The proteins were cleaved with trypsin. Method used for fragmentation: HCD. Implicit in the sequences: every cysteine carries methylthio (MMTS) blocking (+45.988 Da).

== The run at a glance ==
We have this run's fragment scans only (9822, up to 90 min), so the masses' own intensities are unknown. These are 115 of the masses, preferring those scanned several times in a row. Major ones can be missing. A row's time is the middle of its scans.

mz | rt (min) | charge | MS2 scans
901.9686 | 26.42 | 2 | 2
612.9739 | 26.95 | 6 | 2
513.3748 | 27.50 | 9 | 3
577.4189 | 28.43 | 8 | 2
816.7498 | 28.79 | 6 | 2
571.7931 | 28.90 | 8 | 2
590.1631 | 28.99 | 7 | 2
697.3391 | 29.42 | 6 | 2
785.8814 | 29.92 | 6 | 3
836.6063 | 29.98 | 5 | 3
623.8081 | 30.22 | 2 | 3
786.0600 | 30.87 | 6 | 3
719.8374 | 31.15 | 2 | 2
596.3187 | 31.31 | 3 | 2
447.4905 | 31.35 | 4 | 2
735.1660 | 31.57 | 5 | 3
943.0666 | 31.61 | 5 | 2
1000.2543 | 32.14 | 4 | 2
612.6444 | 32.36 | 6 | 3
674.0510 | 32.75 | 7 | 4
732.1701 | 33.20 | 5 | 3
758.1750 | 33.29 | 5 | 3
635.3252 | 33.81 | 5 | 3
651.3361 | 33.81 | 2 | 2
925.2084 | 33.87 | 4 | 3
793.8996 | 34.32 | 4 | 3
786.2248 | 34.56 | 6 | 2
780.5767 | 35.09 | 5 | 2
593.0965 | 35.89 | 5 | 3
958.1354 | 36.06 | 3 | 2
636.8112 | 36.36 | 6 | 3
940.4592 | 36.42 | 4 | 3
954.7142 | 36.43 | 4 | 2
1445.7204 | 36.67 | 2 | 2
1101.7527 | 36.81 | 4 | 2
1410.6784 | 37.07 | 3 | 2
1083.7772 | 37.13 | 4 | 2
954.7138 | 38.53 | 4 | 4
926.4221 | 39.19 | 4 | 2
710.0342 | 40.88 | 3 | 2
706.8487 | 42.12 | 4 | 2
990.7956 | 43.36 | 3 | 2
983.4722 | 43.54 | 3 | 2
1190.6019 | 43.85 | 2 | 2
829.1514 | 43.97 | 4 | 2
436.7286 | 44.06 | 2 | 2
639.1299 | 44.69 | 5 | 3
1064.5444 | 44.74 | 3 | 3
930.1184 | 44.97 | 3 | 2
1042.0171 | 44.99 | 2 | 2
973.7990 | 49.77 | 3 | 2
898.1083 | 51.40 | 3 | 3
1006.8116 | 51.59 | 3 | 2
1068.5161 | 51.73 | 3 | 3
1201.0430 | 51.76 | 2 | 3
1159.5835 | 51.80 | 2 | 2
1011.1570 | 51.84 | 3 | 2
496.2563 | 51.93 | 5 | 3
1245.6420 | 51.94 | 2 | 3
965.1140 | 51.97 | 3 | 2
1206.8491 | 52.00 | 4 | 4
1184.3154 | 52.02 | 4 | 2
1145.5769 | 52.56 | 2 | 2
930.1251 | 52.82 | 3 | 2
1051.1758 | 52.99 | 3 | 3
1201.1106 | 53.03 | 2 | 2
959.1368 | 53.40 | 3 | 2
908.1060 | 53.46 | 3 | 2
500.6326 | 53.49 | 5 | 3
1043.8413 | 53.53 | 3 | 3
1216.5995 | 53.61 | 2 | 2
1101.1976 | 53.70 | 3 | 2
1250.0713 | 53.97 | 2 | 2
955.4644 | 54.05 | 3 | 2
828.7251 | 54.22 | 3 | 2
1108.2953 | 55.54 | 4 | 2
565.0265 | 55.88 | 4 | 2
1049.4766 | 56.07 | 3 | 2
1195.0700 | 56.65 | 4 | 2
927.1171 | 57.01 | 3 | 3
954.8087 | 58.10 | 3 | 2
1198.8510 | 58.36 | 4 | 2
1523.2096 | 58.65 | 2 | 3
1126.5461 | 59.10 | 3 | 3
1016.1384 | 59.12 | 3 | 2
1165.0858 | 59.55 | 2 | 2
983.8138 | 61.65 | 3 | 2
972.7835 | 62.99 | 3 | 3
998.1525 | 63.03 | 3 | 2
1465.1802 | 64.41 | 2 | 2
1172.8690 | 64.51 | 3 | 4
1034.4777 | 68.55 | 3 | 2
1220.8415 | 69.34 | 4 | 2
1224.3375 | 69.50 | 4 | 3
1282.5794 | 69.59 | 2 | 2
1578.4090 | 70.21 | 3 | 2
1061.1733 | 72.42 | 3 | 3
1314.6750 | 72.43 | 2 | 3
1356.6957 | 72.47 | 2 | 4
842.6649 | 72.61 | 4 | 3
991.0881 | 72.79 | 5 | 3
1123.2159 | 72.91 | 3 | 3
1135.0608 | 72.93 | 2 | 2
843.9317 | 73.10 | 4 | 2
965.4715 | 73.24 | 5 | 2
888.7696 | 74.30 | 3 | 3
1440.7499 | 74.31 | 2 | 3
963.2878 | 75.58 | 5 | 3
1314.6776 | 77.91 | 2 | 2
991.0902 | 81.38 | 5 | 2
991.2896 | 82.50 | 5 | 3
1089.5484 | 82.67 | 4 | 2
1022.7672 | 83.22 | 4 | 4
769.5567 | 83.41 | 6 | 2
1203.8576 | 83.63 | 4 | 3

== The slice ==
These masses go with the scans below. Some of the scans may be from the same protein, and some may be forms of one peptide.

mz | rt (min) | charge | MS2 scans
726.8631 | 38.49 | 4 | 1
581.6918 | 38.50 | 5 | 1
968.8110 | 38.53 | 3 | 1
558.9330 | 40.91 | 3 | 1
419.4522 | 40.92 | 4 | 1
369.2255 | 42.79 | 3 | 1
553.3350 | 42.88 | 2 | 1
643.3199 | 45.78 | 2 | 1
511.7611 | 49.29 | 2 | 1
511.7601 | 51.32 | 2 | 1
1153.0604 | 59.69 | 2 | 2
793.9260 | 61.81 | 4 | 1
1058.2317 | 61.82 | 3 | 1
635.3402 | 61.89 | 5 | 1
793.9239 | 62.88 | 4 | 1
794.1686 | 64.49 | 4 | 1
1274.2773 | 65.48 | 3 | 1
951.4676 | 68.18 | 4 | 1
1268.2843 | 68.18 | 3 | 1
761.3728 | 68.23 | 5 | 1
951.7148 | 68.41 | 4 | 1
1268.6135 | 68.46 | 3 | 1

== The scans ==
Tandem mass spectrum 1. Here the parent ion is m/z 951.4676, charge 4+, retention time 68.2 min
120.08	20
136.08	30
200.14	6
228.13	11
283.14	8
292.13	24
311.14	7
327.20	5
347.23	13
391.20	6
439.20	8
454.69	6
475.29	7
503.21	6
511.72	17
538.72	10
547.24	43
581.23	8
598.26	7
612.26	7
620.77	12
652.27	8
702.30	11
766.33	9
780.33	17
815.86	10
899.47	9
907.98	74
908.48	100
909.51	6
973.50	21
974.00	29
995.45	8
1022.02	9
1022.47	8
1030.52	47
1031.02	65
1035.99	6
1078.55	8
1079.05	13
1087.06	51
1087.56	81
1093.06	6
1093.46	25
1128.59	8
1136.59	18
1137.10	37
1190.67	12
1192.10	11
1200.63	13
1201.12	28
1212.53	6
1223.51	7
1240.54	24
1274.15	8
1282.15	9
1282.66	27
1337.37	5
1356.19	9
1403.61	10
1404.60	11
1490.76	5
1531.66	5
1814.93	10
Explained peaks: 908.48 is y16 2+ 13C; 1087.56 is y19 2+ 13C; 907.98 is y16 2+; 1031.02 is y18 2+ 13C; 1087.06 is y19 2+; 1030.52 is y18 2+; 547.24 is b10 2+; 1137.10 is y20 2+ 13C; 136.08 is immonium Y; 974.00 is y17 2+ 13C; 1201.12 is y21 2+ 13C; 1282.66 is y22 2+ 13C; 1093.46 is b10; 292.13 is internal-YQ; 1240.54 is b11; 973.50 is y17 2+; 120.08 is immonium F; 1136.59 is y20 2+; 511.72 is b9 2+; 780.33 is b7; 347.23 is y3; 1200.63 is y21 2+; 1079.05 is y19-NH3 2+ 13C; 620.77 is b11 2+; 1190.67 is y10; 702.30 is b12 2+; 228.13 is internal-QV; 1192.10 is y21-NH3 2+; 1403.61 is b12; 815.86 is b14 2+; 538.72 is b10-NH3 2+; 1814.93 is y16; 1282.15 is y22 2+; 766.33 is b13 2+; 1022.02 is y18-NH3 2+; 899.47 is y16-NH3 2+; 652.27 is b6; 581.23 is b5; 1078.55 is y19-NH3 2+; 283.14 is internal-FY-CO; 439.20 is internal-FYQ; 1223.51 is b11-NH3; 311.14 is internal-FY; 475.29 is y4; 612.26 is b11-NH3 2+; 200.14 is internal-QV-CO; 503.21 is b9-NH3 2+; 1212.53 is a11; 391.20 is internal-YQV; 454.69 is b8 2+; 1531.66 is b13; 1490.76 is y13; 327.20 is internal-VLN
Proposed sequence: AQHDEAQQNAFYQVLNMPNLNADQRNGFIQSLK (confidence 0.99)

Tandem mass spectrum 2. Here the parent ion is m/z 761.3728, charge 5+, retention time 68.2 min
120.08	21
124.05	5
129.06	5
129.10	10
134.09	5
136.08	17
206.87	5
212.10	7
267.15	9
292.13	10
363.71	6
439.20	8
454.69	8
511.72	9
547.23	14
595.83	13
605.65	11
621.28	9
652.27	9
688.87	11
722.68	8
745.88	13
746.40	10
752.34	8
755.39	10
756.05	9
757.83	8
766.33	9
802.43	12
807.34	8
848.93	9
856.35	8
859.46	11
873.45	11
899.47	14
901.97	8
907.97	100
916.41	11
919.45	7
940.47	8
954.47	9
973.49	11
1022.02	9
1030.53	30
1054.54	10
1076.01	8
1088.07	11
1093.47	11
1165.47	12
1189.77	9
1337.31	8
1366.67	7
The same neutral mass as scan 1, at another charge and at about the same time. The peaks in common include scan 1's b8 2+, b9 2+, b10, b10 2+, b13 2+, y16 2+, y17 2+ and y18 2+.
Explained peaks: 907.97 is y16 2+; 1030.53 is y18 2+; 120.08 is immonium F; 136.08 is immonium Y; 547.23 is b10 2+; 899.47 is y16-NH3 2+; 595.83 is y10 2+; 745.88 is y13 2+; 802.43 is y14 2+; 973.49 is y17 2+; 605.65 is y16 3+; 1093.47 is b10; 688.87 is y12 2+; 859.46 is y15 2+; 292.13 is internal-YQ; 129.10 is y1-H2O; 766.33 is b13 2+; 511.72 is b9 2+; 652.27 is b6; 454.69 is b8 2+; 807.34 is b14-NH3 2+; 439.20 is internal-FYQ; 212.10 is internal-PN
Proposed sequence: AQHDEAQQNAFYQVLNMPNLNADQRNGFIQSLK (confidence 0.90)

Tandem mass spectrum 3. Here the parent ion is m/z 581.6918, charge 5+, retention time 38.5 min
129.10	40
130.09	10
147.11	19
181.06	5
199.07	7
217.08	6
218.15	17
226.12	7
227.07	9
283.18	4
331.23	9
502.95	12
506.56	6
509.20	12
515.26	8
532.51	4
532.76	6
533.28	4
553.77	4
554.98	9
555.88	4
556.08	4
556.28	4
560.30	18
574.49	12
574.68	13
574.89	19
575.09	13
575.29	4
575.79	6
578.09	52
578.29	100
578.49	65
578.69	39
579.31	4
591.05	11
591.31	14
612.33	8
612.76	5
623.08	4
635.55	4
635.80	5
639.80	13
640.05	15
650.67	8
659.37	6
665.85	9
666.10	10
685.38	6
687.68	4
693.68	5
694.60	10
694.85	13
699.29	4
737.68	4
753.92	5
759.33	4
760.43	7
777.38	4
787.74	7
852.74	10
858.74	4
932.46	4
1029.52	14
Explained peaks: 578.29 is parent-NH3 5+; 578.49 is parent-NH3 5+ 13C; 578.09 is parent-H2O 5+; 129.10 is y1-H2O; 578.69 is parent-NH3 5+ 13C2; 147.11 is y1; 560.30 is y5; 218.15 is y2; 1029.52 is y10; 130.09 is y1-NH3; 227.07 is b2-H2O; 331.23 is y3; 554.98 is y16 3+; 515.26 is y10 2+; 659.37 is y6; 217.08 is a2; 612.76 is b12-H2O 2+; 556.08 is y27 5+ 13C; 555.88 is y27 5+; 556.28 is y27 5+ 13C2; 699.29 is b7; 579.31 is y11 2+; 932.46 is y9; 858.74 is b25 3+; 283.18 is internal-KPG
Proposed sequence: EDGN[Deamidated]KPGKEDGNGIHVVKPGDTVNDIAK (confidence 0.55); else EDGNKPGKEDGN[Deamidated]GIHVVKPGDTVNDIAK (confidence 0.30)
These differ only in where the modification sits.

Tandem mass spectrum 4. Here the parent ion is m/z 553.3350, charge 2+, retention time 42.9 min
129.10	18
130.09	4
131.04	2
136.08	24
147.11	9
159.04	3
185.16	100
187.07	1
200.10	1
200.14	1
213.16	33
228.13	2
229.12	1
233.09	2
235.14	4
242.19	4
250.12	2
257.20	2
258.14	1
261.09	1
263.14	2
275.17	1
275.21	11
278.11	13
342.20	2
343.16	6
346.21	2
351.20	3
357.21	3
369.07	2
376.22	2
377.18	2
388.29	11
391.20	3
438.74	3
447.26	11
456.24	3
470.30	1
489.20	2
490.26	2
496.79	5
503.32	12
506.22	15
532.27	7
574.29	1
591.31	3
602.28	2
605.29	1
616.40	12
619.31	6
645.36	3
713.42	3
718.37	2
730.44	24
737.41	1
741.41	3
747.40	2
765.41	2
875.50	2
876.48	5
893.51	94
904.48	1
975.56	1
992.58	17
Explained peaks: 185.16 is a2; 893.51 is y7; 213.16 is b2; 730.44 is y6; 136.08 is immonium Y; 129.10 is y1-H2O; 992.58 is y8; 506.22 is internal-YNID; 278.11 is internal-YN; 616.40 is y5; 503.32 is y4; 447.26 is y7 2+; 275.21 is y2; 388.29 is y3; 147.11 is y1; 343.16 is internal-NID; 496.79 is y8 2+; 876.48 is y7-NH3; 235.14 is internal-VY-CO; 242.19 is internal-LK; 130.09 is y1-NH3; 456.24 is internal-NIDL; 391.20 is internal-YNI; 438.74 is y7-NH3 2+; 713.42 is y6-NH3; 357.21 is y6-NH3 2+; 377.18 is internal-VYN; 875.50 is y7-H2O; 228.13 is internal-NI; 490.26 is b4; 250.12 is internal-YN-CO; 718.37 is b6; 376.22 is b3; 257.20 is y2-H2O; 342.20 is internal-IDL; 263.14 is internal-VY; 200.14 is internal-NI-CO; 975.56 is y8-NH3; 229.12 is internal-ID; 470.30 is internal-IDLK
Proposed sequence: LVYNIDLKK (confidence 0.99)

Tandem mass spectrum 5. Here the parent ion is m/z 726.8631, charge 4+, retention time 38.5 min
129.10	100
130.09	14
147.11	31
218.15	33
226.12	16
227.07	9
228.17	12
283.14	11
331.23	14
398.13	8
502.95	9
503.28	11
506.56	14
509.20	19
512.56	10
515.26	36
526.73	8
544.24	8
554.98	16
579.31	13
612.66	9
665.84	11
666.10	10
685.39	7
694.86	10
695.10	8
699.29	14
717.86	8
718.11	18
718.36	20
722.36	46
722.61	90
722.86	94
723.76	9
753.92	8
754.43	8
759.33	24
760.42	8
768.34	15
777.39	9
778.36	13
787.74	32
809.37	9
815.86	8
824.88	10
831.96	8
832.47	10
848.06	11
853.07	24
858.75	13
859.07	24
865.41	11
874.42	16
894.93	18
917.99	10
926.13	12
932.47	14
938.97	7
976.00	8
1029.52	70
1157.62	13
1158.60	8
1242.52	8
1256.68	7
Explained peaks: 129.10 is y1-H2O; 722.86 is parent-NH3 4+ 13C; 722.61 is parent-NH3 4+; 1029.52 is y10; 722.36 is parent-H2O 4+; 515.26 is y10 2+; 218.15 is y2; 787.74 is y23 3+; 147.11 is y1; 874.42 is b17 2+; 554.98 is y16 3+; 331.23 is y3; 130.09 is y1-NH3; 932.47 is y9; 579.31 is y11 2+; 1157.62 is y11; 858.75 is b25 3+; 228.17 is internal-VK; 865.41 is b17-H2O 2+; 665.84 is y26 4+; 824.88 is b16 2+; 917.99 is y18 2+; 666.10 is y26 4+ 13C; 227.07 is b2-H2O; 809.37 is b8-NH3; 398.13 is b4-H2O; 526.73 is b10-H2O 2+; 760.42 is y7; 544.24 is b5; 1242.52 is b12; 815.86 is b16-H2O 2+; 831.96 is y16 2+; 1256.68 is y12
Proposed sequence: EDGNKPGKEDGN[Deamidated]GIHVVKPGDTVNDIAK (confidence 0.70); else EDGN[Deamidated]KPGKEDGNGIHVVKPGDTVNDIAK (confidence 0.05)
These differ only in where the modification sits.

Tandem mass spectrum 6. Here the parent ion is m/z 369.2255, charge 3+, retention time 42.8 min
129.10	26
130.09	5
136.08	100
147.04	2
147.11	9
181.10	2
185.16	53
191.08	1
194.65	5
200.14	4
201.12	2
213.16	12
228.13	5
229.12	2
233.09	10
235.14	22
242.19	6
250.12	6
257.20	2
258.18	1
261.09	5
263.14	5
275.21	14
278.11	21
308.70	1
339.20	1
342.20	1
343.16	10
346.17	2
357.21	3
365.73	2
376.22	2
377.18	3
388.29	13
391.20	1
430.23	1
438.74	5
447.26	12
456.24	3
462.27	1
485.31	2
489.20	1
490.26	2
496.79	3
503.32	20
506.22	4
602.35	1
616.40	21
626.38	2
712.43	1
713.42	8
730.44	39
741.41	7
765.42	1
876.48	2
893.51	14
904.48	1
Same neutral mass as scan 4, in a different charge state and at about the same time. Shared peaks include that scan's y2, y3, y4, y5, y6, y7, y7 2+ and y8 2+.
Explained peaks: 136.08 is immonium Y; 185.16 is a2; 730.44 is y6; 129.10 is y1-H2O; 235.14 is internal-VY-CO; 278.11 is internal-YN; 616.40 is y5; 503.32 is y4; 275.21 is y2; 893.51 is y7; 388.29 is y3; 213.16 is b2; 447.26 is y7 2+; 343.16 is internal-NID; 147.11 is y1; 713.42 is y6-NH3; 242.19 is internal-LK; 250.12 is internal-YN-CO; 194.65 is y3 2+; 263.14 is internal-VY; 130.09 is y1-NH3; 438.74 is y7-NH3 2+; 228.13 is internal-NI; 506.22 is internal-YNID; 200.14 is internal-NI-CO; 377.18 is internal-VYN; 357.21 is y6-NH3 2+; 456.24 is internal-NIDL; 496.79 is y8 2+; 365.73 is y6 2+; 257.20 is y2-H2O; 229.12 is internal-ID; 485.31 is y4-H2O; 490.26 is b4; 376.22 is b3; 876.48 is y7-NH3; 201.12 is internal-ID-CO; 342.20 is internal-IDL; 391.20 is internal-YNI; 712.43 is y6-H2O; 258.18 is y2-NH3; 462.27 is a4; 308.70 is y5 2+
Proposed sequence: LVYNIDLKK (confidence 0.99)

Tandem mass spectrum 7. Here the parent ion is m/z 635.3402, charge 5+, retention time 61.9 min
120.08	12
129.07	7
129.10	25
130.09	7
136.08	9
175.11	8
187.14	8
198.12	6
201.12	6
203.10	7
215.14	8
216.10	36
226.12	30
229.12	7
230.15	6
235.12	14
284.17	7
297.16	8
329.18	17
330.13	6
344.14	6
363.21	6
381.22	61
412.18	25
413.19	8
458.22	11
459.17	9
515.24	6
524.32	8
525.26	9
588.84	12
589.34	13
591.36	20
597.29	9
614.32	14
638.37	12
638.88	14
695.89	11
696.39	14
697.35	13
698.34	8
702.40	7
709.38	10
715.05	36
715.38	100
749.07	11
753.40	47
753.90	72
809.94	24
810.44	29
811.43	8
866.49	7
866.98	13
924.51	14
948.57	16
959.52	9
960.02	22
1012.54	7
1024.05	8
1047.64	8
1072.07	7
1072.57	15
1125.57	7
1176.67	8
Explained peaks: 753.90 is y13 2+ 13C; 381.22 is y3; 753.40 is y13 2+; 715.05 is y19 3+; 216.10 is b2; 226.12 is internal-PQ; 810.44 is b8-H2O; 129.10 is y1-H2O; 412.18 is internal-PQAD; 809.94 is y14 2+; 591.36 is y5; 329.18 is b3; 948.57 is y8; 1072.57 is y19 2+ 13C; 235.12 is internal-PH; 614.32 is b6; 696.39 is y12 2+ 13C; 589.34 is y10 2+ 13C; 697.35 is b7-H2O; 588.84 is y10 2+; 638.37 is y11 2+; 695.89 is y12 2+; 458.22 is b4; 959.52 is y17 2+; 459.17 is internal-DDVE; 525.26 is internal-PQADL; 597.29 is b6-NH3; 187.14 is internal-TI-CO; 524.32 is y9 2+; 1047.64 is y9; 215.14 is internal-TI; 811.43 is b8-NH3; 1176.67 is y10; 698.34 is b7-NH3; 175.11 is internal-TT-CO; 297.16 is internal-PQA; 130.09 is y1-NH3; 229.12 is internal-DL; 1012.54 is b10-H2O; 866.49 is y15 2+; 1072.07 is y19 2+; 702.40 is y6-NH3; 284.17 is y2; 203.10 is internal-TT; 344.14 is internal-IDD; 330.13 is internal-DDV; 515.24 is b5; 230.15 is internal-TK; 201.12 is internal-VT; 198.12 is internal-PQ-CO; 363.21 is y3-H2O
Proposed sequence: TNLEGVTITTPQADLIDDVEVTKQPIPHK (confidence 0.99)

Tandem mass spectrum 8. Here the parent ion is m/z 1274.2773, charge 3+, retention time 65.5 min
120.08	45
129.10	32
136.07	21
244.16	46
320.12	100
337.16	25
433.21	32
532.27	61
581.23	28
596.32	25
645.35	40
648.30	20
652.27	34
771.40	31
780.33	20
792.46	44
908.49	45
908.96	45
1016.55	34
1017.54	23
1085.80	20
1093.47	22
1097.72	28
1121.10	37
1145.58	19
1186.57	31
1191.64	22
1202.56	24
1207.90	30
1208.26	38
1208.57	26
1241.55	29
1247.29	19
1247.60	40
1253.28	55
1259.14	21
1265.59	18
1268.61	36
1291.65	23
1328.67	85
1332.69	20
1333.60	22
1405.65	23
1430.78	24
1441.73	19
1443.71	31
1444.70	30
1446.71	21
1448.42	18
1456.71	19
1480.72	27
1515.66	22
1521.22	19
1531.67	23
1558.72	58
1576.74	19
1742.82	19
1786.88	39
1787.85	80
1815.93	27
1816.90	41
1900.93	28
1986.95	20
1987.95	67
Explained peaks: 320.12 is internal-N[Deamidated]GF; 908.96 is y16 2+; 120.08 is immonium F; 792.46 is y7; 1816.90 is y16; 1268.61 is parent-NH3 3+; 652.27 is b6; 433.21 is internal-N[Deamidated]GFI; 129.10 is y1-H2O; 1207.90 is y31 3+; 581.23 is b5; 596.32 is y10 2+; 337.16 is b3; 1531.67 is b13; 1093.47 is b10; 1191.64 is y10; 136.07 is immonium Y; 780.33 is b7; 1576.74 is y27-NH3 2+; 1145.58 is y20 2+; 1742.82 is y30 2+; 1521.22 is y26 2+
Proposed sequence: AQHDEAQQNAFYQVLNM[Oxidation]PN[Deamidated]LNADQRN[Deamidated]GFIQSLK (confidence 0.50); else AQHDEAQQNAFYQVLNM[Oxidation]PNLN[Deamidated]ADQRN[Deamidated]GFIQSLK (confidence 0.35)
These differ only in where the modification sits.

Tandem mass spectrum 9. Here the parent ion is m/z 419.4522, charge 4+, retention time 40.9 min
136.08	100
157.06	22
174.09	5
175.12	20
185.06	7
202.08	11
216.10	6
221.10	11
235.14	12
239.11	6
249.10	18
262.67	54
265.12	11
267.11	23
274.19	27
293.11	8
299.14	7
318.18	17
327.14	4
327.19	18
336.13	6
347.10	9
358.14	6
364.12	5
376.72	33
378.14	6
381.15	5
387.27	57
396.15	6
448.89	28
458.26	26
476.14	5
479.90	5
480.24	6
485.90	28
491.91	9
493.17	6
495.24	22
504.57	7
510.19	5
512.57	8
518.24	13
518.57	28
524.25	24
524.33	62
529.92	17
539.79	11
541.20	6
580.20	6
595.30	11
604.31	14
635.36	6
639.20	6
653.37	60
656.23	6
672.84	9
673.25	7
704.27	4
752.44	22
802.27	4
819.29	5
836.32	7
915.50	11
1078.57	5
Explained peaks: 136.08 is immonium Y; 524.33 is y4; 653.37 is y5; 387.27 is y3; 262.67 is y4 2+; 376.72 is y6 2+; 448.89 is y10 3+; 274.19 is y2; 458.26 is y7 2+; 267.11 is internal-EH; 752.44 is y6; 175.12 is y1; 327.19 is y5 2+; 249.10 is internal-EH-H2O; 529.92 is y12 3+; 318.18 is y5-H2O 2+; 604.31 is y9 2+; 915.50 is y7; 595.30 is y9-H2O 2+; 265.12 is internal-EY-CO; 539.79 is y8 2+; 202.08 is b2; 672.84 is y10 2+; 491.91 is y11 3+; 293.11 is internal-EY; 299.14 is internal-YY-CO; 185.06 is b2-NH3; 378.14 is internal-EHE-H2O; 635.36 is y5-H2O; 396.15 is internal-EHE; 580.20 is b5-NH3; 239.11 is internal-EH-CO; 1078.57 is y8; 174.09 is a2; 510.19 is internal-NEHE; 381.15 is internal-NEH; 327.14 is internal-YY
Proposed sequence: SNEHEYYVEHLVR (confidence 0.99)

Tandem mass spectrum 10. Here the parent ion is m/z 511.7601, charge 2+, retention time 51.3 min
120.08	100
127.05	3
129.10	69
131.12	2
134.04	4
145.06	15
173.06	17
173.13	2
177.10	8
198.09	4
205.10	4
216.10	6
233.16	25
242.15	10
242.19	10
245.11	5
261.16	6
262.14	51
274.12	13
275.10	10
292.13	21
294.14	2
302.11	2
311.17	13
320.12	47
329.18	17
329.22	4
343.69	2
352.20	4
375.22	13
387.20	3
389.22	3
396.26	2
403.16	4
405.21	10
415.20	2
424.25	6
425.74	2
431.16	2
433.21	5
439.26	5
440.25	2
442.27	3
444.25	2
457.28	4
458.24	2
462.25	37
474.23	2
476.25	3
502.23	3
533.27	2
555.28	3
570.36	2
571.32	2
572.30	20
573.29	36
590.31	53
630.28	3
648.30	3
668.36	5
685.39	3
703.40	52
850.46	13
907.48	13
Explained peaks: 120.08 is immonium F; 590.31 is y6; 703.40 is y7; 262.14 is y2; 320.12 is b3; 462.25 is y4; 573.29 is y6-NH3; 233.16 is internal-FL-CO; 292.13 is a3; 572.30 is y6-H2O; 173.06 is b2; 329.18 is internal-AGTV; 145.06 is a2; 907.48 is y9; 850.46 is y8; 405.21 is a4; 242.15 is internal-LAG; 177.10 is internal-GF-CO; 261.16 is internal-FL; 245.11 is y2-NH3; 433.21 is b4; 134.04 is y1; 329.22 is internal-TVK; 205.10 is internal-GF; 352.20 is y7 2+; 685.39 is y7-H2O; 389.22 is internal-GFLA; 444.25 is y4-H2O; 302.11 is b3-H2O; 425.74 is y8 2+; 343.69 is y7-NH3 2+; 415.20 is b4-H2O
Proposed sequence: DGFLAGTVKD (confidence 0.75)

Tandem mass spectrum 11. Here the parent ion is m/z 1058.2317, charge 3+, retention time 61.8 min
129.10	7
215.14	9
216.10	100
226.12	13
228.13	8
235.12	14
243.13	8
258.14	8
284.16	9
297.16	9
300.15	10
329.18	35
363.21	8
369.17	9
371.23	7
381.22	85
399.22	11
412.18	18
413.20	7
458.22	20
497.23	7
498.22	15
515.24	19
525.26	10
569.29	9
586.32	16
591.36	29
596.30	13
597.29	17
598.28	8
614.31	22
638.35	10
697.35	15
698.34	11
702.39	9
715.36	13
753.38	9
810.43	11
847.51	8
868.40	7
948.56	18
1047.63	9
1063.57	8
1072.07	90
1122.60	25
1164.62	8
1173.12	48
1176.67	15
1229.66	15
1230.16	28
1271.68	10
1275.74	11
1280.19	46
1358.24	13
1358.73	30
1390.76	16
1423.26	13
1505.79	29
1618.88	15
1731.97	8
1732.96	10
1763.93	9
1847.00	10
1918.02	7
Same neutral mass as scan 7, at another charge and at about the same time. Recurring here: that scan's b5, b6, y3, y5, y8, y9, y10 and y19 2+.
Explained peaks: 216.10 is b2; 1072.07 is y19 2+; 381.22 is y3; 1173.12 is y21 2+; 1280.19 is y23 2+; 329.18 is b3; 1505.79 is y13; 591.36 is y5; 1230.16 is y22 2+ 13C; 1122.60 is y20 2+; 614.31 is b6; 458.22 is b4; 515.24 is b5; 412.18 is internal-PQAD; 948.56 is y8; 597.29 is b6-NH3; 1390.76 is y12; 586.32 is a6; 1229.66 is y22 2+; 1618.88 is y14; 1176.67 is y10; 697.35 is b7-H2O; 498.22 is b5-NH3; 235.12 is internal-PH; 1358.24 is y25 2+; 226.12 is internal-PQ; 596.30 is b6-H2O; 715.36 is b7; 810.43 is b8-H2O; 1275.74 is y11; 399.22 is internal-LEGV; 1271.68 is y23-NH3 2+; 1847.00 is y16; 638.35 is internal-PQADLI; 300.15 is internal-LEG; 215.14 is internal-TI; 1047.63 is y9; 702.39 is y6-NH3; 297.16 is internal-PQA; 243.13 is internal-LE; 1063.57 is y19-NH3 2+; 1731.97 is y15; 258.14 is internal-GVT; 1164.62 is y21-NH3 2+; 847.51 is y7; 228.13 is internal-NL; 363.21 is y3-H2O; 1918.02 is y17; 371.23 is internal-GVTI; 129.10 is y1-H2O
Proposed sequence: TNLEGVTITTPQADLIDDVEVTKQPIPHK (confidence 0.99)

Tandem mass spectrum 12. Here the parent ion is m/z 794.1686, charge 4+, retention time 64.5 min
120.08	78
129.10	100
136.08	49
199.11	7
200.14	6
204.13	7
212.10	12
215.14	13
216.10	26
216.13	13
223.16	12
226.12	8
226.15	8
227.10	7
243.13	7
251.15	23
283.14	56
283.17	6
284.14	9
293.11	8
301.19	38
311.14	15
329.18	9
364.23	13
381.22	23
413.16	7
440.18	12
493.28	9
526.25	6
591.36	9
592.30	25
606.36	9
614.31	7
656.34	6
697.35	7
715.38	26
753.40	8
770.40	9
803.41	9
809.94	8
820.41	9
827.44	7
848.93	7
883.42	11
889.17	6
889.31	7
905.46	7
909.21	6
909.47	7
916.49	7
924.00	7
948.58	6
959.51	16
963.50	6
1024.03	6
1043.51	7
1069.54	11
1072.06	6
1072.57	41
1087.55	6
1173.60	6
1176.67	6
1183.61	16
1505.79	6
Against scan 11, the neutral mass is about 0.97 Da heavier. Recurring here: scan 11's b2, b3, b6, y3, y5, y10 and y13. Moved by the same mass, divided by the ion's charge: scan 11's y19 2+ to 1072.57, y21 2+ to 1173.60.
Explained peaks: 129.10 is y1-H2O; 1072.57 is y19 2+; 301.19 is a3; 216.10 is b2; 381.22 is y3; 959.51 is y17 2+; 591.36 is y5; 329.18 is b3; 753.40 is y13 2+; 809.94 is y14 2+; 614.31 is b6; 924.00 is y16 2+; 697.35 is b7-H2O; 413.16 is internal-PQ[Deamidated]AD; 1024.03 is y18 2+; 283.17 is y7 3+; 526.25 is internal-PQ[Deamidated]ADL; 1176.67 is y10; 1505.79 is y13; 1173.60 is y21 2+
Proposed sequence: TNLEGVTITTPQ[Deamidated]ADLIDDVEVTKQPIPHK (confidence 0.98)

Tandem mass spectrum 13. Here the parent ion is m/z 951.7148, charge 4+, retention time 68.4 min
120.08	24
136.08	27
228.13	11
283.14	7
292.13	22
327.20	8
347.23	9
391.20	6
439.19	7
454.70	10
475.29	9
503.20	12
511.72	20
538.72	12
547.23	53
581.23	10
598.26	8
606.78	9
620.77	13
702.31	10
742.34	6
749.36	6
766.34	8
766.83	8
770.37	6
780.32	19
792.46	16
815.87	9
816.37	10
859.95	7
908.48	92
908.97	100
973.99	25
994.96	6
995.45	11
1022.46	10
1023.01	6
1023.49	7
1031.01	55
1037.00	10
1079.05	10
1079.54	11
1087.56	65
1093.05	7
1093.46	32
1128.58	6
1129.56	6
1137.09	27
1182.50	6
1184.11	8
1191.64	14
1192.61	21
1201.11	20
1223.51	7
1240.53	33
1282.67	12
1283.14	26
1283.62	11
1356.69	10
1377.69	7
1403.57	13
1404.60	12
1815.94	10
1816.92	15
Against scan 1, the neutral mass is about 0.99 Da heavier. Shared peaks include that scan's b10 2+, b11, b11 2+, b12 2+, b13 2+, b14 2+, y3 and y4. Moved by the same mass, divided by the ion's charge: that scan's y10 to 1191.64, y16 to 1815.94, y16 2+ to 908.48, y17 2+ to 973.99, y18 2+ to 1031.01.
Explained peaks: 908.48 is y16 2+; 1087.56 is y19 2+; 1031.01 is y18 2+; 547.23 is b10 2+; 1240.53 is b11; 1093.46 is b10; 136.08 is immonium Y; 1137.09 is y20 2+; 973.99 is y17 2+; 120.08 is immonium F; 292.13 is internal-YQ; 1192.61 is y21-NH3 2+; 511.72 is b9 2+; 1201.11 is y21 2+; 780.32 is b7; 792.46 is y7; 1191.64 is y10; 1403.57 is b12; 620.77 is b11 2+; 1282.67 is y22 2+; 503.20 is b9-NH3 2+; 538.72 is b10-NH3 2+; 228.13 is internal-QV; 702.31 is b12 2+; 581.23 is b5; 1815.94 is y16; 454.70 is b8 2+; 1079.05 is y19-NH3 2+; 816.37 is b14 2+ 13C; 347.23 is y3; 815.87 is b14 2+; 475.29 is y4; 766.83 is b13 2+ 13C; 327.20 is internal-VLN; 766.34 is b13 2+; 1377.69 is y12; 439.19 is internal-FYQ; 859.95 is y15 2+; 1223.51 is b11-NH3; 994.96 is b17 2+; 1128.58 is y20-NH3 2+; 391.20 is internal-YQV
Proposed sequence: AQHDEAQQNAFYQVLNMPNLNADQRN[Deamidated]GFIQSLK (confidence 0.95)

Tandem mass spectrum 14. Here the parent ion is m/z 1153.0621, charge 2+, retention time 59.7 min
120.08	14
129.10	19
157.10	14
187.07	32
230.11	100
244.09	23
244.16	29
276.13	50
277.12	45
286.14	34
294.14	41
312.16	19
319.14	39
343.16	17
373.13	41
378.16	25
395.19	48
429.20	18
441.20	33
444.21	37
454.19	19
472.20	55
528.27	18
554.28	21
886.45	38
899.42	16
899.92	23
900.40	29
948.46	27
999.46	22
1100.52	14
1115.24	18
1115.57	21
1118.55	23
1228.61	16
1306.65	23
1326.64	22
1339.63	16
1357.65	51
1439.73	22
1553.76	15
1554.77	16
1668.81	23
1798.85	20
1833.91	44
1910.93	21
Explained peaks: 230.11 is internal-TQ; 472.20 is b5; 1357.65 is b13; 276.13 is y2-H2O; 395.19 is y3; 277.12 is y2-NH3; 1833.91 is y16; 294.14 is y2; 373.13 is internal-GEGE; 444.21 is a5; 286.14 is b3; 441.20 is internal-EPVD; 187.07 is internal-GE; 900.40 is b9; 948.46 is y8; 378.16 is y3-NH3; 899.92 is b17 2+ 13C; 244.09 is internal-GEG; 1306.65 is y11; 1668.81 is b16; 999.46 is b10; 554.28 is internal-PVDEI; 1910.93 is b18; 454.19 is b5-H2O; 129.10 is a2; 312.16 is internal-PVD; 429.20 is internal-EPTT; 528.27 is internal-PTTEV; 343.16 is b4; 1554.77 is b15 13C; 1339.63 is b13-H2O; 899.42 is b17 2+; 1228.61 is b12; 1553.76 is b15; 120.08 is immonium F; 1100.52 is b11; 157.10 is b2
Proposed sequence: VGEGEPTTEVTKEPVDEITQF (confidence 0.99)

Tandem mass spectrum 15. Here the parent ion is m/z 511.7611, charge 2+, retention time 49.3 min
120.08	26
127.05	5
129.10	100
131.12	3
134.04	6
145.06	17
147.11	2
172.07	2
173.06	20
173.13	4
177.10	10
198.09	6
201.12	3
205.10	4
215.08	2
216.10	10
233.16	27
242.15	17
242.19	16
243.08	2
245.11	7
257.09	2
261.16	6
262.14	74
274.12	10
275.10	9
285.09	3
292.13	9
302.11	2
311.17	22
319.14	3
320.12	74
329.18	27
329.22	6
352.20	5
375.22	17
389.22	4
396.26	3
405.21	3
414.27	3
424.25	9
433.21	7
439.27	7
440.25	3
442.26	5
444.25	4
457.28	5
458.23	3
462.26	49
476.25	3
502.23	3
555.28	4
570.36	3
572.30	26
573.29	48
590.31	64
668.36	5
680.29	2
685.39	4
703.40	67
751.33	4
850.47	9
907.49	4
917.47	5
Explained peaks: 262.14 is y2; 320.12 is b3; 703.40 is y7; 590.31 is y6; 462.26 is y4; 573.29 is y6-NH3; 233.16 is internal-FL-CO; 329.18 is internal-AGTV; 120.08 is immonium F; 572.30 is y6-H2O; 173.06 is b2; 242.15 is internal-LAG; 145.06 is a2; 177.10 is internal-GF-CO; 850.47 is y8; 292.13 is a3; 245.11 is y2-NH3; 433.21 is b4; 329.22 is internal-TVK; 134.04 is y1; 261.16 is internal-FL; 352.20 is y7 2+; 205.10 is internal-GF; 173.13 is internal-TV-CO; 907.49 is y9; 685.39 is y7-H2O; 389.22 is internal-GFLA; 444.25 is y4-H2O; 405.21 is a4; 201.12 is internal-TV; 302.11 is b3-H2O
Proposed sequence: DGFLAGTVKD (confidence 0.70)

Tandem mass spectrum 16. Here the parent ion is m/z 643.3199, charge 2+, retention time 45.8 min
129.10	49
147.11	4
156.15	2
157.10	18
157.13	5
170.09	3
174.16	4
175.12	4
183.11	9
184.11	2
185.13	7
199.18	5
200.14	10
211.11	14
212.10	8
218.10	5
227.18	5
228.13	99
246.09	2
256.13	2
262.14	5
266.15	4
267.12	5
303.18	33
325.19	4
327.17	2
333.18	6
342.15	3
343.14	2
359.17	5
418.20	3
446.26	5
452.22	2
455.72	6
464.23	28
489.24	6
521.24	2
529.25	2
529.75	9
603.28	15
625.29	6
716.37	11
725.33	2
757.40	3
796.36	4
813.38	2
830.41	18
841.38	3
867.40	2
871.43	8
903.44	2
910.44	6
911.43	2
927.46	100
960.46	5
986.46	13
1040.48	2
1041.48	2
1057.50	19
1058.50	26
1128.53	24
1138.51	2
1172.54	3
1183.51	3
Explained peaks: 927.46 is y8; 228.13 is b2; 303.18 is y2; 464.23 is y8 2+; 1058.50 is y9; 830.41 is y7; 603.28 is y5; 211.11 is b2-NH3; 716.37 is y6; 200.14 is a2; 529.75 is y9 2+; 212.10 is internal-PN; 625.29 is internal-PNLNAD; 910.44 is y8-NH3; 455.72 is y8-NH3 2+; 489.24 is y4; 359.17 is b3; 218.10 is internal-NM-CO; 175.12 is y1; 325.19 is internal-PNL; 418.20 is y3; 1172.54 is y10; 342.15 is b3-NH3; 521.24 is y9-NH3 2+; 343.14 is internal-NMP; 813.38 is y7-NH3; 1041.48 is y9-NH3; 184.11 is internal-PN-CO; 246.09 is internal-NM
Proposed sequence: LNMPNLNADQR (confidence 0.99)

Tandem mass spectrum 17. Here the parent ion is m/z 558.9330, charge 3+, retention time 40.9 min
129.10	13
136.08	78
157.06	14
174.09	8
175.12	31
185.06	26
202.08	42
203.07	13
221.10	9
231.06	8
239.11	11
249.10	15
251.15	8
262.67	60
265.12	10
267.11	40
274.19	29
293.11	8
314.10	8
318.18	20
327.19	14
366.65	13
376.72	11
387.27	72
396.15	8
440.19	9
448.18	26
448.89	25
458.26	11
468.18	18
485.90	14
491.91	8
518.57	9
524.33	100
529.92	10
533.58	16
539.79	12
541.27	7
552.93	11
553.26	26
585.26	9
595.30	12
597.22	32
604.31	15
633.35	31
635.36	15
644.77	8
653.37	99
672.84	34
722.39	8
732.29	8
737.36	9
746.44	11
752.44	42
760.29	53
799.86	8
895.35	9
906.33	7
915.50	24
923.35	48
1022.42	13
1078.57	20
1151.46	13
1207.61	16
Same neutral mass as scan 9, in a different charge state and at about the same time. The peaks in common include that scan's y7 2+, y8, y8 2+, y9 2+, y10 2+, y10 3+, y11 3+ and y12 3+.
Explained peaks: 524.33 is y4; 653.37 is y5; 136.08 is immonium Y; 387.27 is y3; 262.67 is y4 2+; 760.29 is b6; 923.35 is b7; 202.08 is b2; 752.44 is y6; 267.11 is internal-EH; 672.84 is y10 2+; 597.22 is b5; 175.12 is y1; 274.19 is y2; 553.26 is parent-NH3 3+; 185.06 is b2-NH3; 448.89 is y10 3+; 915.50 is y7; 1078.57 is y8; 318.18 is y5-H2O 2+; 468.18 is b4; 1207.61 is y9; 249.10 is internal-EH-H2O; 604.31 is y9 2+; 635.36 is y5-H2O; 327.19 is y5 2+; 1151.46 is b9; 1022.42 is b8; 539.79 is y8 2+; 595.30 is y9-H2O 2+; 552.93 is parent-H2O 3+; 458.26 is y7 2+; 239.11 is internal-EH-CO; 376.72 is y6 2+; 265.12 is internal-EY-CO; 529.92 is y12 3+; 895.35 is a7; 737.36 is y11 2+; 440.19 is a4; 732.29 is a6; 491.91 is y11 3+; 644.77 is b10 2+; 314.10 is b3-NH3; 251.15 is internal-HL; 396.15 is internal-EHE; 174.09 is a2; 293.11 is internal-EY; 906.33 is b7-NH3
Proposed sequence: SNEHEYYVEHLVR (confidence 0.99)

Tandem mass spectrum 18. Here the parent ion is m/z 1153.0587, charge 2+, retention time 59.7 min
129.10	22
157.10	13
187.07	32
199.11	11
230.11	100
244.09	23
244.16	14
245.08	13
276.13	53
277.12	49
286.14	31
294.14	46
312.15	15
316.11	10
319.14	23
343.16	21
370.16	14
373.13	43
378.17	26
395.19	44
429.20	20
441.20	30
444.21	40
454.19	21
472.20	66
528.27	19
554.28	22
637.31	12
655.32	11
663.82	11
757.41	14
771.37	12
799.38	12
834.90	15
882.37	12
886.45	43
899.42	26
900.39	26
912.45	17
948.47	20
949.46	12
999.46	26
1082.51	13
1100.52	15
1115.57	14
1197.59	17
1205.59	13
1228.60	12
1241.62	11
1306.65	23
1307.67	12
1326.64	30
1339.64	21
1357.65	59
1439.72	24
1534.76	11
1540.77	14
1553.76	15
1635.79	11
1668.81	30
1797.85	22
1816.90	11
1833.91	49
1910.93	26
Same precursor as scan 14 and at about the same time. The peaks in common include scan 14's b16, b17 2+, b18, y2, y3, y8, y11 and y16.
Explained peaks: 230.11 is internal-TQ; 472.20 is b5; 1357.65 is b13; 276.13 is y2-H2O; 277.12 is y2-NH3; 1833.91 is y16; 294.14 is y2; 395.19 is y3; 373.13 is internal-GEGE; 444.21 is a5; 187.07 is internal-GE; 286.14 is b3; 441.20 is internal-EPVD; 1668.81 is b16; 999.46 is b10; 1910.93 is b18; 899.42 is b17 2+; 900.39 is b9; 378.17 is y3-NH3; 244.09 is internal-GEG; 1306.65 is y11; 554.28 is internal-PVDEI; 129.10 is a2; 1797.85 is b17; 343.16 is b4; 1339.64 is b13-H2O; 454.19 is b5-H2O; 429.20 is internal-EPTT; 948.47 is y8; 528.27 is internal-PTTEV; 1553.76 is b15; 1100.52 is b11; 312.15 is internal-PVD; 834.90 is b16 2+; 1205.59 is y10; 1082.51 is b11-H2O; 245.08 is internal-DE; 157.10 is b2; 882.37 is b9-H2O; 1228.60 is b12; 637.31 is y5; 1816.90 is y16-NH3; 199.11 is internal-PT; 1635.79 is y14; 1534.76 is y13; 316.11 is internal-EGE
Proposed sequence: VGEGEPTTEVTKEPVDEITQF (confidence 0.99)

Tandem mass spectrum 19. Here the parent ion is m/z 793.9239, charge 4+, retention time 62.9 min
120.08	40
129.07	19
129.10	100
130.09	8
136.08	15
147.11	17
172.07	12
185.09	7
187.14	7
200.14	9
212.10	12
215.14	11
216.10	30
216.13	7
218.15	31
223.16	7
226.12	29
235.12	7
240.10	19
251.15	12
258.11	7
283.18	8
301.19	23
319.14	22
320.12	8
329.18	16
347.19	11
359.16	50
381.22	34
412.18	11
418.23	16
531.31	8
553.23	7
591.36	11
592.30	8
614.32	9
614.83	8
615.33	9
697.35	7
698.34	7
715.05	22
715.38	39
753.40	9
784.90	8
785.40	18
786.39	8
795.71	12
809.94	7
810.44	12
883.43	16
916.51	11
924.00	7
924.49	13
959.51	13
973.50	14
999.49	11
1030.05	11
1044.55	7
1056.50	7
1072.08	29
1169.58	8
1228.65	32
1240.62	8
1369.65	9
The same neutral mass as scan 7, in a different charge state. Recurring here: that scan's b6, y3, y5, y13 2+, y14 2+, y17 2+, y19 2+ and y19 3+.
Explained peaks: 129.10 is y1-H2O; 715.38 is y19 3+ 13C; 381.22 is y3; 216.10 is b2; 1072.08 is y19 2+; 301.19 is a3; 715.05 is y19 3+; 147.11 is y1; 329.18 is b3; 959.51 is y17 2+; 924.49 is y16 2+ 13C; 810.44 is b8-H2O; 412.18 is internal-PQAD; 591.36 is y5; 614.32 is b6; 753.40 is y13 2+; 283.18 is y7 3+; 130.09 is y1-NH3; 698.34 is b7-NH3; 697.35 is b7-H2O; 924.00 is y16 2+; 809.94 is y14 2+
Proposed sequence: TNLEGVTITTPQADLIDDVEVTKQPIPHK (confidence 0.90)

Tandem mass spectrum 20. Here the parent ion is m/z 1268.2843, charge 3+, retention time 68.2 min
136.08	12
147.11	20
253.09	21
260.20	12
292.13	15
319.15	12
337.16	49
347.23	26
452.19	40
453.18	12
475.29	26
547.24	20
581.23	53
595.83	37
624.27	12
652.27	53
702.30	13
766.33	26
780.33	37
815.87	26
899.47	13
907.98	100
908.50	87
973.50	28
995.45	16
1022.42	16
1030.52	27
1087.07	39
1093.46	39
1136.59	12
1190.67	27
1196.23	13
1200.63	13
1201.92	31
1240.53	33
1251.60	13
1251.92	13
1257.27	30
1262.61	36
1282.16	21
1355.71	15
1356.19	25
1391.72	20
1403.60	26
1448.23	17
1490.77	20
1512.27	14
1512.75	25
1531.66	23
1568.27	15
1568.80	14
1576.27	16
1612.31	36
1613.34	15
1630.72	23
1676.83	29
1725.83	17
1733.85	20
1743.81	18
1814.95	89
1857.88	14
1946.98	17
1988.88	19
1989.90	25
Same neutral mass as scan 2, in a different charge state and at about the same time. Shared peaks include scan 2's b6, b10, b10 2+, b13 2+, y10 2+, y16 2+, y17 2+ and y18 2+.
Explained peaks: 907.98 is y16 2+; 1814.95 is y16; 652.27 is b6; 581.23 is b5; 337.16 is b3; 452.19 is b4; 1087.07 is y19 2+; 1093.46 is b10; 780.33 is b7; 595.83 is y10 2+; 1262.61 is parent-NH3 3+; 1240.53 is b11; 1201.92 is y31 3+; 973.50 is y17 2+; 1190.67 is y10; 1030.52 is y18 2+; 815.87 is b14 2+; 347.23 is y3; 475.29 is y4; 1403.60 is b12; 766.33 is b13 2+; 1630.72 is b14; 1531.66 is b13; 1282.16 is y22 2+; 253.09 is internal-HD; 147.11 is y1; 1733.85 is y30 2+; 547.24 is b10 2+; 1490.77 is y13; 1988.88 is b17; 1743.81 is b15; 1448.23 is y25 2+; 1576.27 is y27 2+; 1022.42 is b9; 292.13 is internal-YQ; 1857.88 is b16; 1512.27 is y26 2+; 899.47 is y16-NH3 2+; 1200.63 is y21 2+; 702.30 is b12 2+; 260.20 is y2; 624.27 is a6; 136.08 is immonium Y; 1136.59 is y20 2+; 319.15 is b3-H2O
Proposed sequence: AQHDEAQQNAFYQVLNMPNLNADQRNGFIQSLK (confidence 0.99)

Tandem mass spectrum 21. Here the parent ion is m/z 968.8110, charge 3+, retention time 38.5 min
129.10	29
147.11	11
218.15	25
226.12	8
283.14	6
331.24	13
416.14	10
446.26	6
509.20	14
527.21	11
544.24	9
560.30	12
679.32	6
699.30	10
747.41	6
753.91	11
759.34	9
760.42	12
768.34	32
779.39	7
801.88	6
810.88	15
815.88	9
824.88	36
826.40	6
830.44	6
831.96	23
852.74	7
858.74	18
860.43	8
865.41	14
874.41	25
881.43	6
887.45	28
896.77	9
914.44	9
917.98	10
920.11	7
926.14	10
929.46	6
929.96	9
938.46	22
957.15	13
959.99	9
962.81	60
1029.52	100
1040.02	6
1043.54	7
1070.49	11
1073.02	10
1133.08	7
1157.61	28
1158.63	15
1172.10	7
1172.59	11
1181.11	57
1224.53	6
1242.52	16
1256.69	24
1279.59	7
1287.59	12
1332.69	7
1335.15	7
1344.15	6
Explained peaks: 1029.52 is y10; 962.81 is parent-H2O 3+; 1181.11 is y23 2+; 824.88 is b16 2+; 129.10 is y1-H2O; 1157.61 is y11; 874.41 is b17 2+; 218.15 is y2; 1256.69 is y12; 831.96 is y16 2+; 938.46 is b18 2+; 1242.52 is b12; 865.41 is b17-H2O 2+; 331.24 is y3; 560.30 is y5; 760.42 is y7; 1287.59 is b25 2+; 147.11 is y1; 1172.59 is y23-NH3 2+; 1070.49 is b10; 527.21 is b5-NH3; 1073.02 is b21 2+; 416.14 is b4; 917.98 is y18 2+; 914.44 is y9-H2O; 815.88 is b16-H2O 2+; 544.24 is b5; 929.96 is b18-NH3 2+; 1172.10 is y23-H2O 2+; 1335.15 is b26-H2O 2+; 929.46 is b18-H2O 2+; 1224.53 is b12-H2O; 826.40 is b8; 1344.15 is b26 2+; 1040.02 is y20 2+; 446.26 is y4
Proposed sequence: EDGNKPGKEDGN[Deamidated]GIHVVKPGDTVNDIAK (confidence 0.98)

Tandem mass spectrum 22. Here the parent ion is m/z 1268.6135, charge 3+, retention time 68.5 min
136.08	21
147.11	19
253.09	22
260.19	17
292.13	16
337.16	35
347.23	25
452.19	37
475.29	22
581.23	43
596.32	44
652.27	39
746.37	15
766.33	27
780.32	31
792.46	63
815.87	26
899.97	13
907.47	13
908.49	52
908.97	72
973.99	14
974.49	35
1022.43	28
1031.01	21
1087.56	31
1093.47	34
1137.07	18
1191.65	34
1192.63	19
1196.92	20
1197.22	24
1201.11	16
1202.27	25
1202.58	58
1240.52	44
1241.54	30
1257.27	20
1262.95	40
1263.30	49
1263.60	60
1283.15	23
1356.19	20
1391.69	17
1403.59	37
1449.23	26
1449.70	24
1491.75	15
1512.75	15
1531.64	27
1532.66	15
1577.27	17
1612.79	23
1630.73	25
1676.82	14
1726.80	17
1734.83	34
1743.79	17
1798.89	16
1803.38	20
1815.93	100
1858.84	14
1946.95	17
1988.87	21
The same neutral mass as scan 13, in a different charge state and at about the same time. The peaks in common include that scan's y7, y10, y16, y17 2+, y18 2+, y19 2+, y20 2+ and y21 2+.
Explained peaks: 1815.93 is y16; 792.46 is y7; 596.32 is y10 2+; 1240.52 is b11; 581.23 is b5; 1262.95 is parent-NH3 3+; 652.27 is b6; 1403.59 is b12; 452.19 is b4; 337.16 is b3; 1093.47 is b10; 1191.65 is y10; 780.32 is b7; 1087.56 is y19 2+; 1022.43 is b9; 1531.64 is b13; 766.33 is b13 2+; 815.87 is b14 2+; 1630.73 is b14; 347.23 is y3; 253.09 is internal-HD; 475.29 is y4; 1031.01 is y18 2+; 1988.87 is b17; 136.08 is immonium Y; 1356.19 is y23 2+; 147.11 is y1; 1137.07 is y20 2+; 1743.79 is b15; 1946.95 is y17; 1391.69 is y24 2+; 260.19 is y2; 1726.80 is b15-NH3; 292.13 is internal-YQ; 1798.89 is y16-NH3; 1201.11 is y21 2+; 1491.75 is y13; 746.37 is y13 2+; 1512.75 is y26 2+; 973.99 is y17 2+; 1676.82 is y29 2+; 899.97 is y16-NH3 2+; 907.47 is y8
Proposed sequence: AQHDEAQQNAFYQVLNMPNLNADQRN[Deamidated]GFIQSLK (confidence 0.98)

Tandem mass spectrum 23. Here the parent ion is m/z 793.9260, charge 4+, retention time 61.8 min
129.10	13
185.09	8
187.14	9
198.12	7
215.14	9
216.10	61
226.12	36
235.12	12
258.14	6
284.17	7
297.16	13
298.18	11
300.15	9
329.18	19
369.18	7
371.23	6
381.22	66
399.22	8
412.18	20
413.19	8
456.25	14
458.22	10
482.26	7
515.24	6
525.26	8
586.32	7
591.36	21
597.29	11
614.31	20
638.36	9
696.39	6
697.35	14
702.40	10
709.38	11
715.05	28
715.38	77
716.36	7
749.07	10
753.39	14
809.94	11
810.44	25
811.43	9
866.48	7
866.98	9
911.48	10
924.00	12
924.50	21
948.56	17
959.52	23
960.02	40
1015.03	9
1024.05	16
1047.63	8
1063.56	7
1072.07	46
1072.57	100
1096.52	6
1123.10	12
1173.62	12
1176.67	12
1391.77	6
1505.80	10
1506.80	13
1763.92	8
The same neutral mass as scan 11, in a different charge state and at about the same time. The peaks in common include that scan's b6, y3, y5, y8, y9, y10, y13 and y19 2+.
Explained peaks: 1072.57 is y19 2+ 13C; 381.22 is y3; 216.10 is b2; 1072.07 is y19 2+; 960.02 is y17 2+ 13C; 226.12 is internal-PQ; 715.05 is y19 3+; 810.44 is b8-H2O; 959.52 is y17 2+; 924.50 is y16 2+ 13C; 591.36 is y5; 614.31 is b6; 412.18 is internal-PQAD; 329.18 is b3; 948.56 is y8; 753.39 is y13 2+; 697.35 is b7-H2O; 1506.80 is y13 13C; 129.10 is y1-H2O; 297.16 is internal-PQA; 924.00 is y16 2+; 235.12 is internal-PH; 1176.67 is y10; 809.94 is y14 2+; 597.29 is b6-NH3; 1505.80 is y13; 702.40 is y6-NH3; 458.22 is b4; 911.48 is b9-H2O; 866.98 is y15 2+ 13C; 215.14 is internal-TI; 187.14 is internal-TI-CO; 300.15 is internal-LEG; 1015.03 is y18-NH3 2+; 525.26 is internal-PQADL; 1047.63 is y9; 399.22 is internal-LEGV; 198.12 is internal-PQ-CO; 866.48 is y15 2+; 586.32 is a6; 284.17 is y2; 1063.56 is y19-NH3 2+; 258.14 is internal-GVT; 515.24 is b5; 371.23 is internal-GVTI
Proposed sequence: TNLEGVTITTPQADLIDDVEVTKQPIPHK (confidence 0.99)

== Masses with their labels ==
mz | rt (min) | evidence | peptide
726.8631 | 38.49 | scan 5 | EDGNKPGKEDGN[Deamidated]GIHVVKPGDTVNDIAK (uncertain)
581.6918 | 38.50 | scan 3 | EDGN[Deamidated]KPGKEDGNGIHVVKPGDTVNDIAK (site uncertain)
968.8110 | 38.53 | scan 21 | EDGNKPGKEDGN[Deamidated]GIHVVKPGDTVNDIAK
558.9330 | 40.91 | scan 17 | SNEHEYYVEHLVR
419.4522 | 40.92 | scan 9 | SNEHEYYVEHLVR
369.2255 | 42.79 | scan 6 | LVYNIDLKK
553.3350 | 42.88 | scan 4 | LVYNIDLKK
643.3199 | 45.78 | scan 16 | LNMPNLNADQR
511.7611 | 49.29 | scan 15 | DGFLAGTVKD (uncertain)
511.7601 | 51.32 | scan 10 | DGFLAGTVKD (uncertain)
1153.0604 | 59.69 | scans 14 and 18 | VGEGEPTTEVTKEPVDEITQF
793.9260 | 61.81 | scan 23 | TNLEGVTITTPQADLIDDVEVTKQPIPHK
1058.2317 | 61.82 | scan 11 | TNLEGVTITTPQADLIDDVEVTKQPIPHK
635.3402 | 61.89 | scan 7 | TNLEGVTITTPQADLIDDVEVTKQPIPHK
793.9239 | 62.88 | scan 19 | TNLEGVTITTPQADLIDDVEVTKQPIPHK
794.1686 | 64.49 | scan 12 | TNLEGVTITTPQ[Deamidated]ADLIDDVEVTKQPIPHK
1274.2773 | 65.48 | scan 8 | AQHDEAQQNAFYQVLNM[Oxidation]PN[Deamidated]LNADQRN[Deamidated]GFIQSLK (site uncertain)
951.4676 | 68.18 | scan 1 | AQHDEAQQNAFYQVLNMPNLNADQRNGFIQSLK
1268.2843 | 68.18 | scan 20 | AQHDEAQQNAFYQVLNMPNLNADQRNGFIQSLK
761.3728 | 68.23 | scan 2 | AQHDEAQQNAFYQVLNMPNLNADQRNGFIQSLK
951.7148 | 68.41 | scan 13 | AQHDEAQQNAFYQVLNMPNLNADQRN[Deamidated]GFIQSLK
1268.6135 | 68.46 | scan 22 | AQHDEAQQNAFYQVLNMPNLNADQRN[Deamidated]GFIQSLK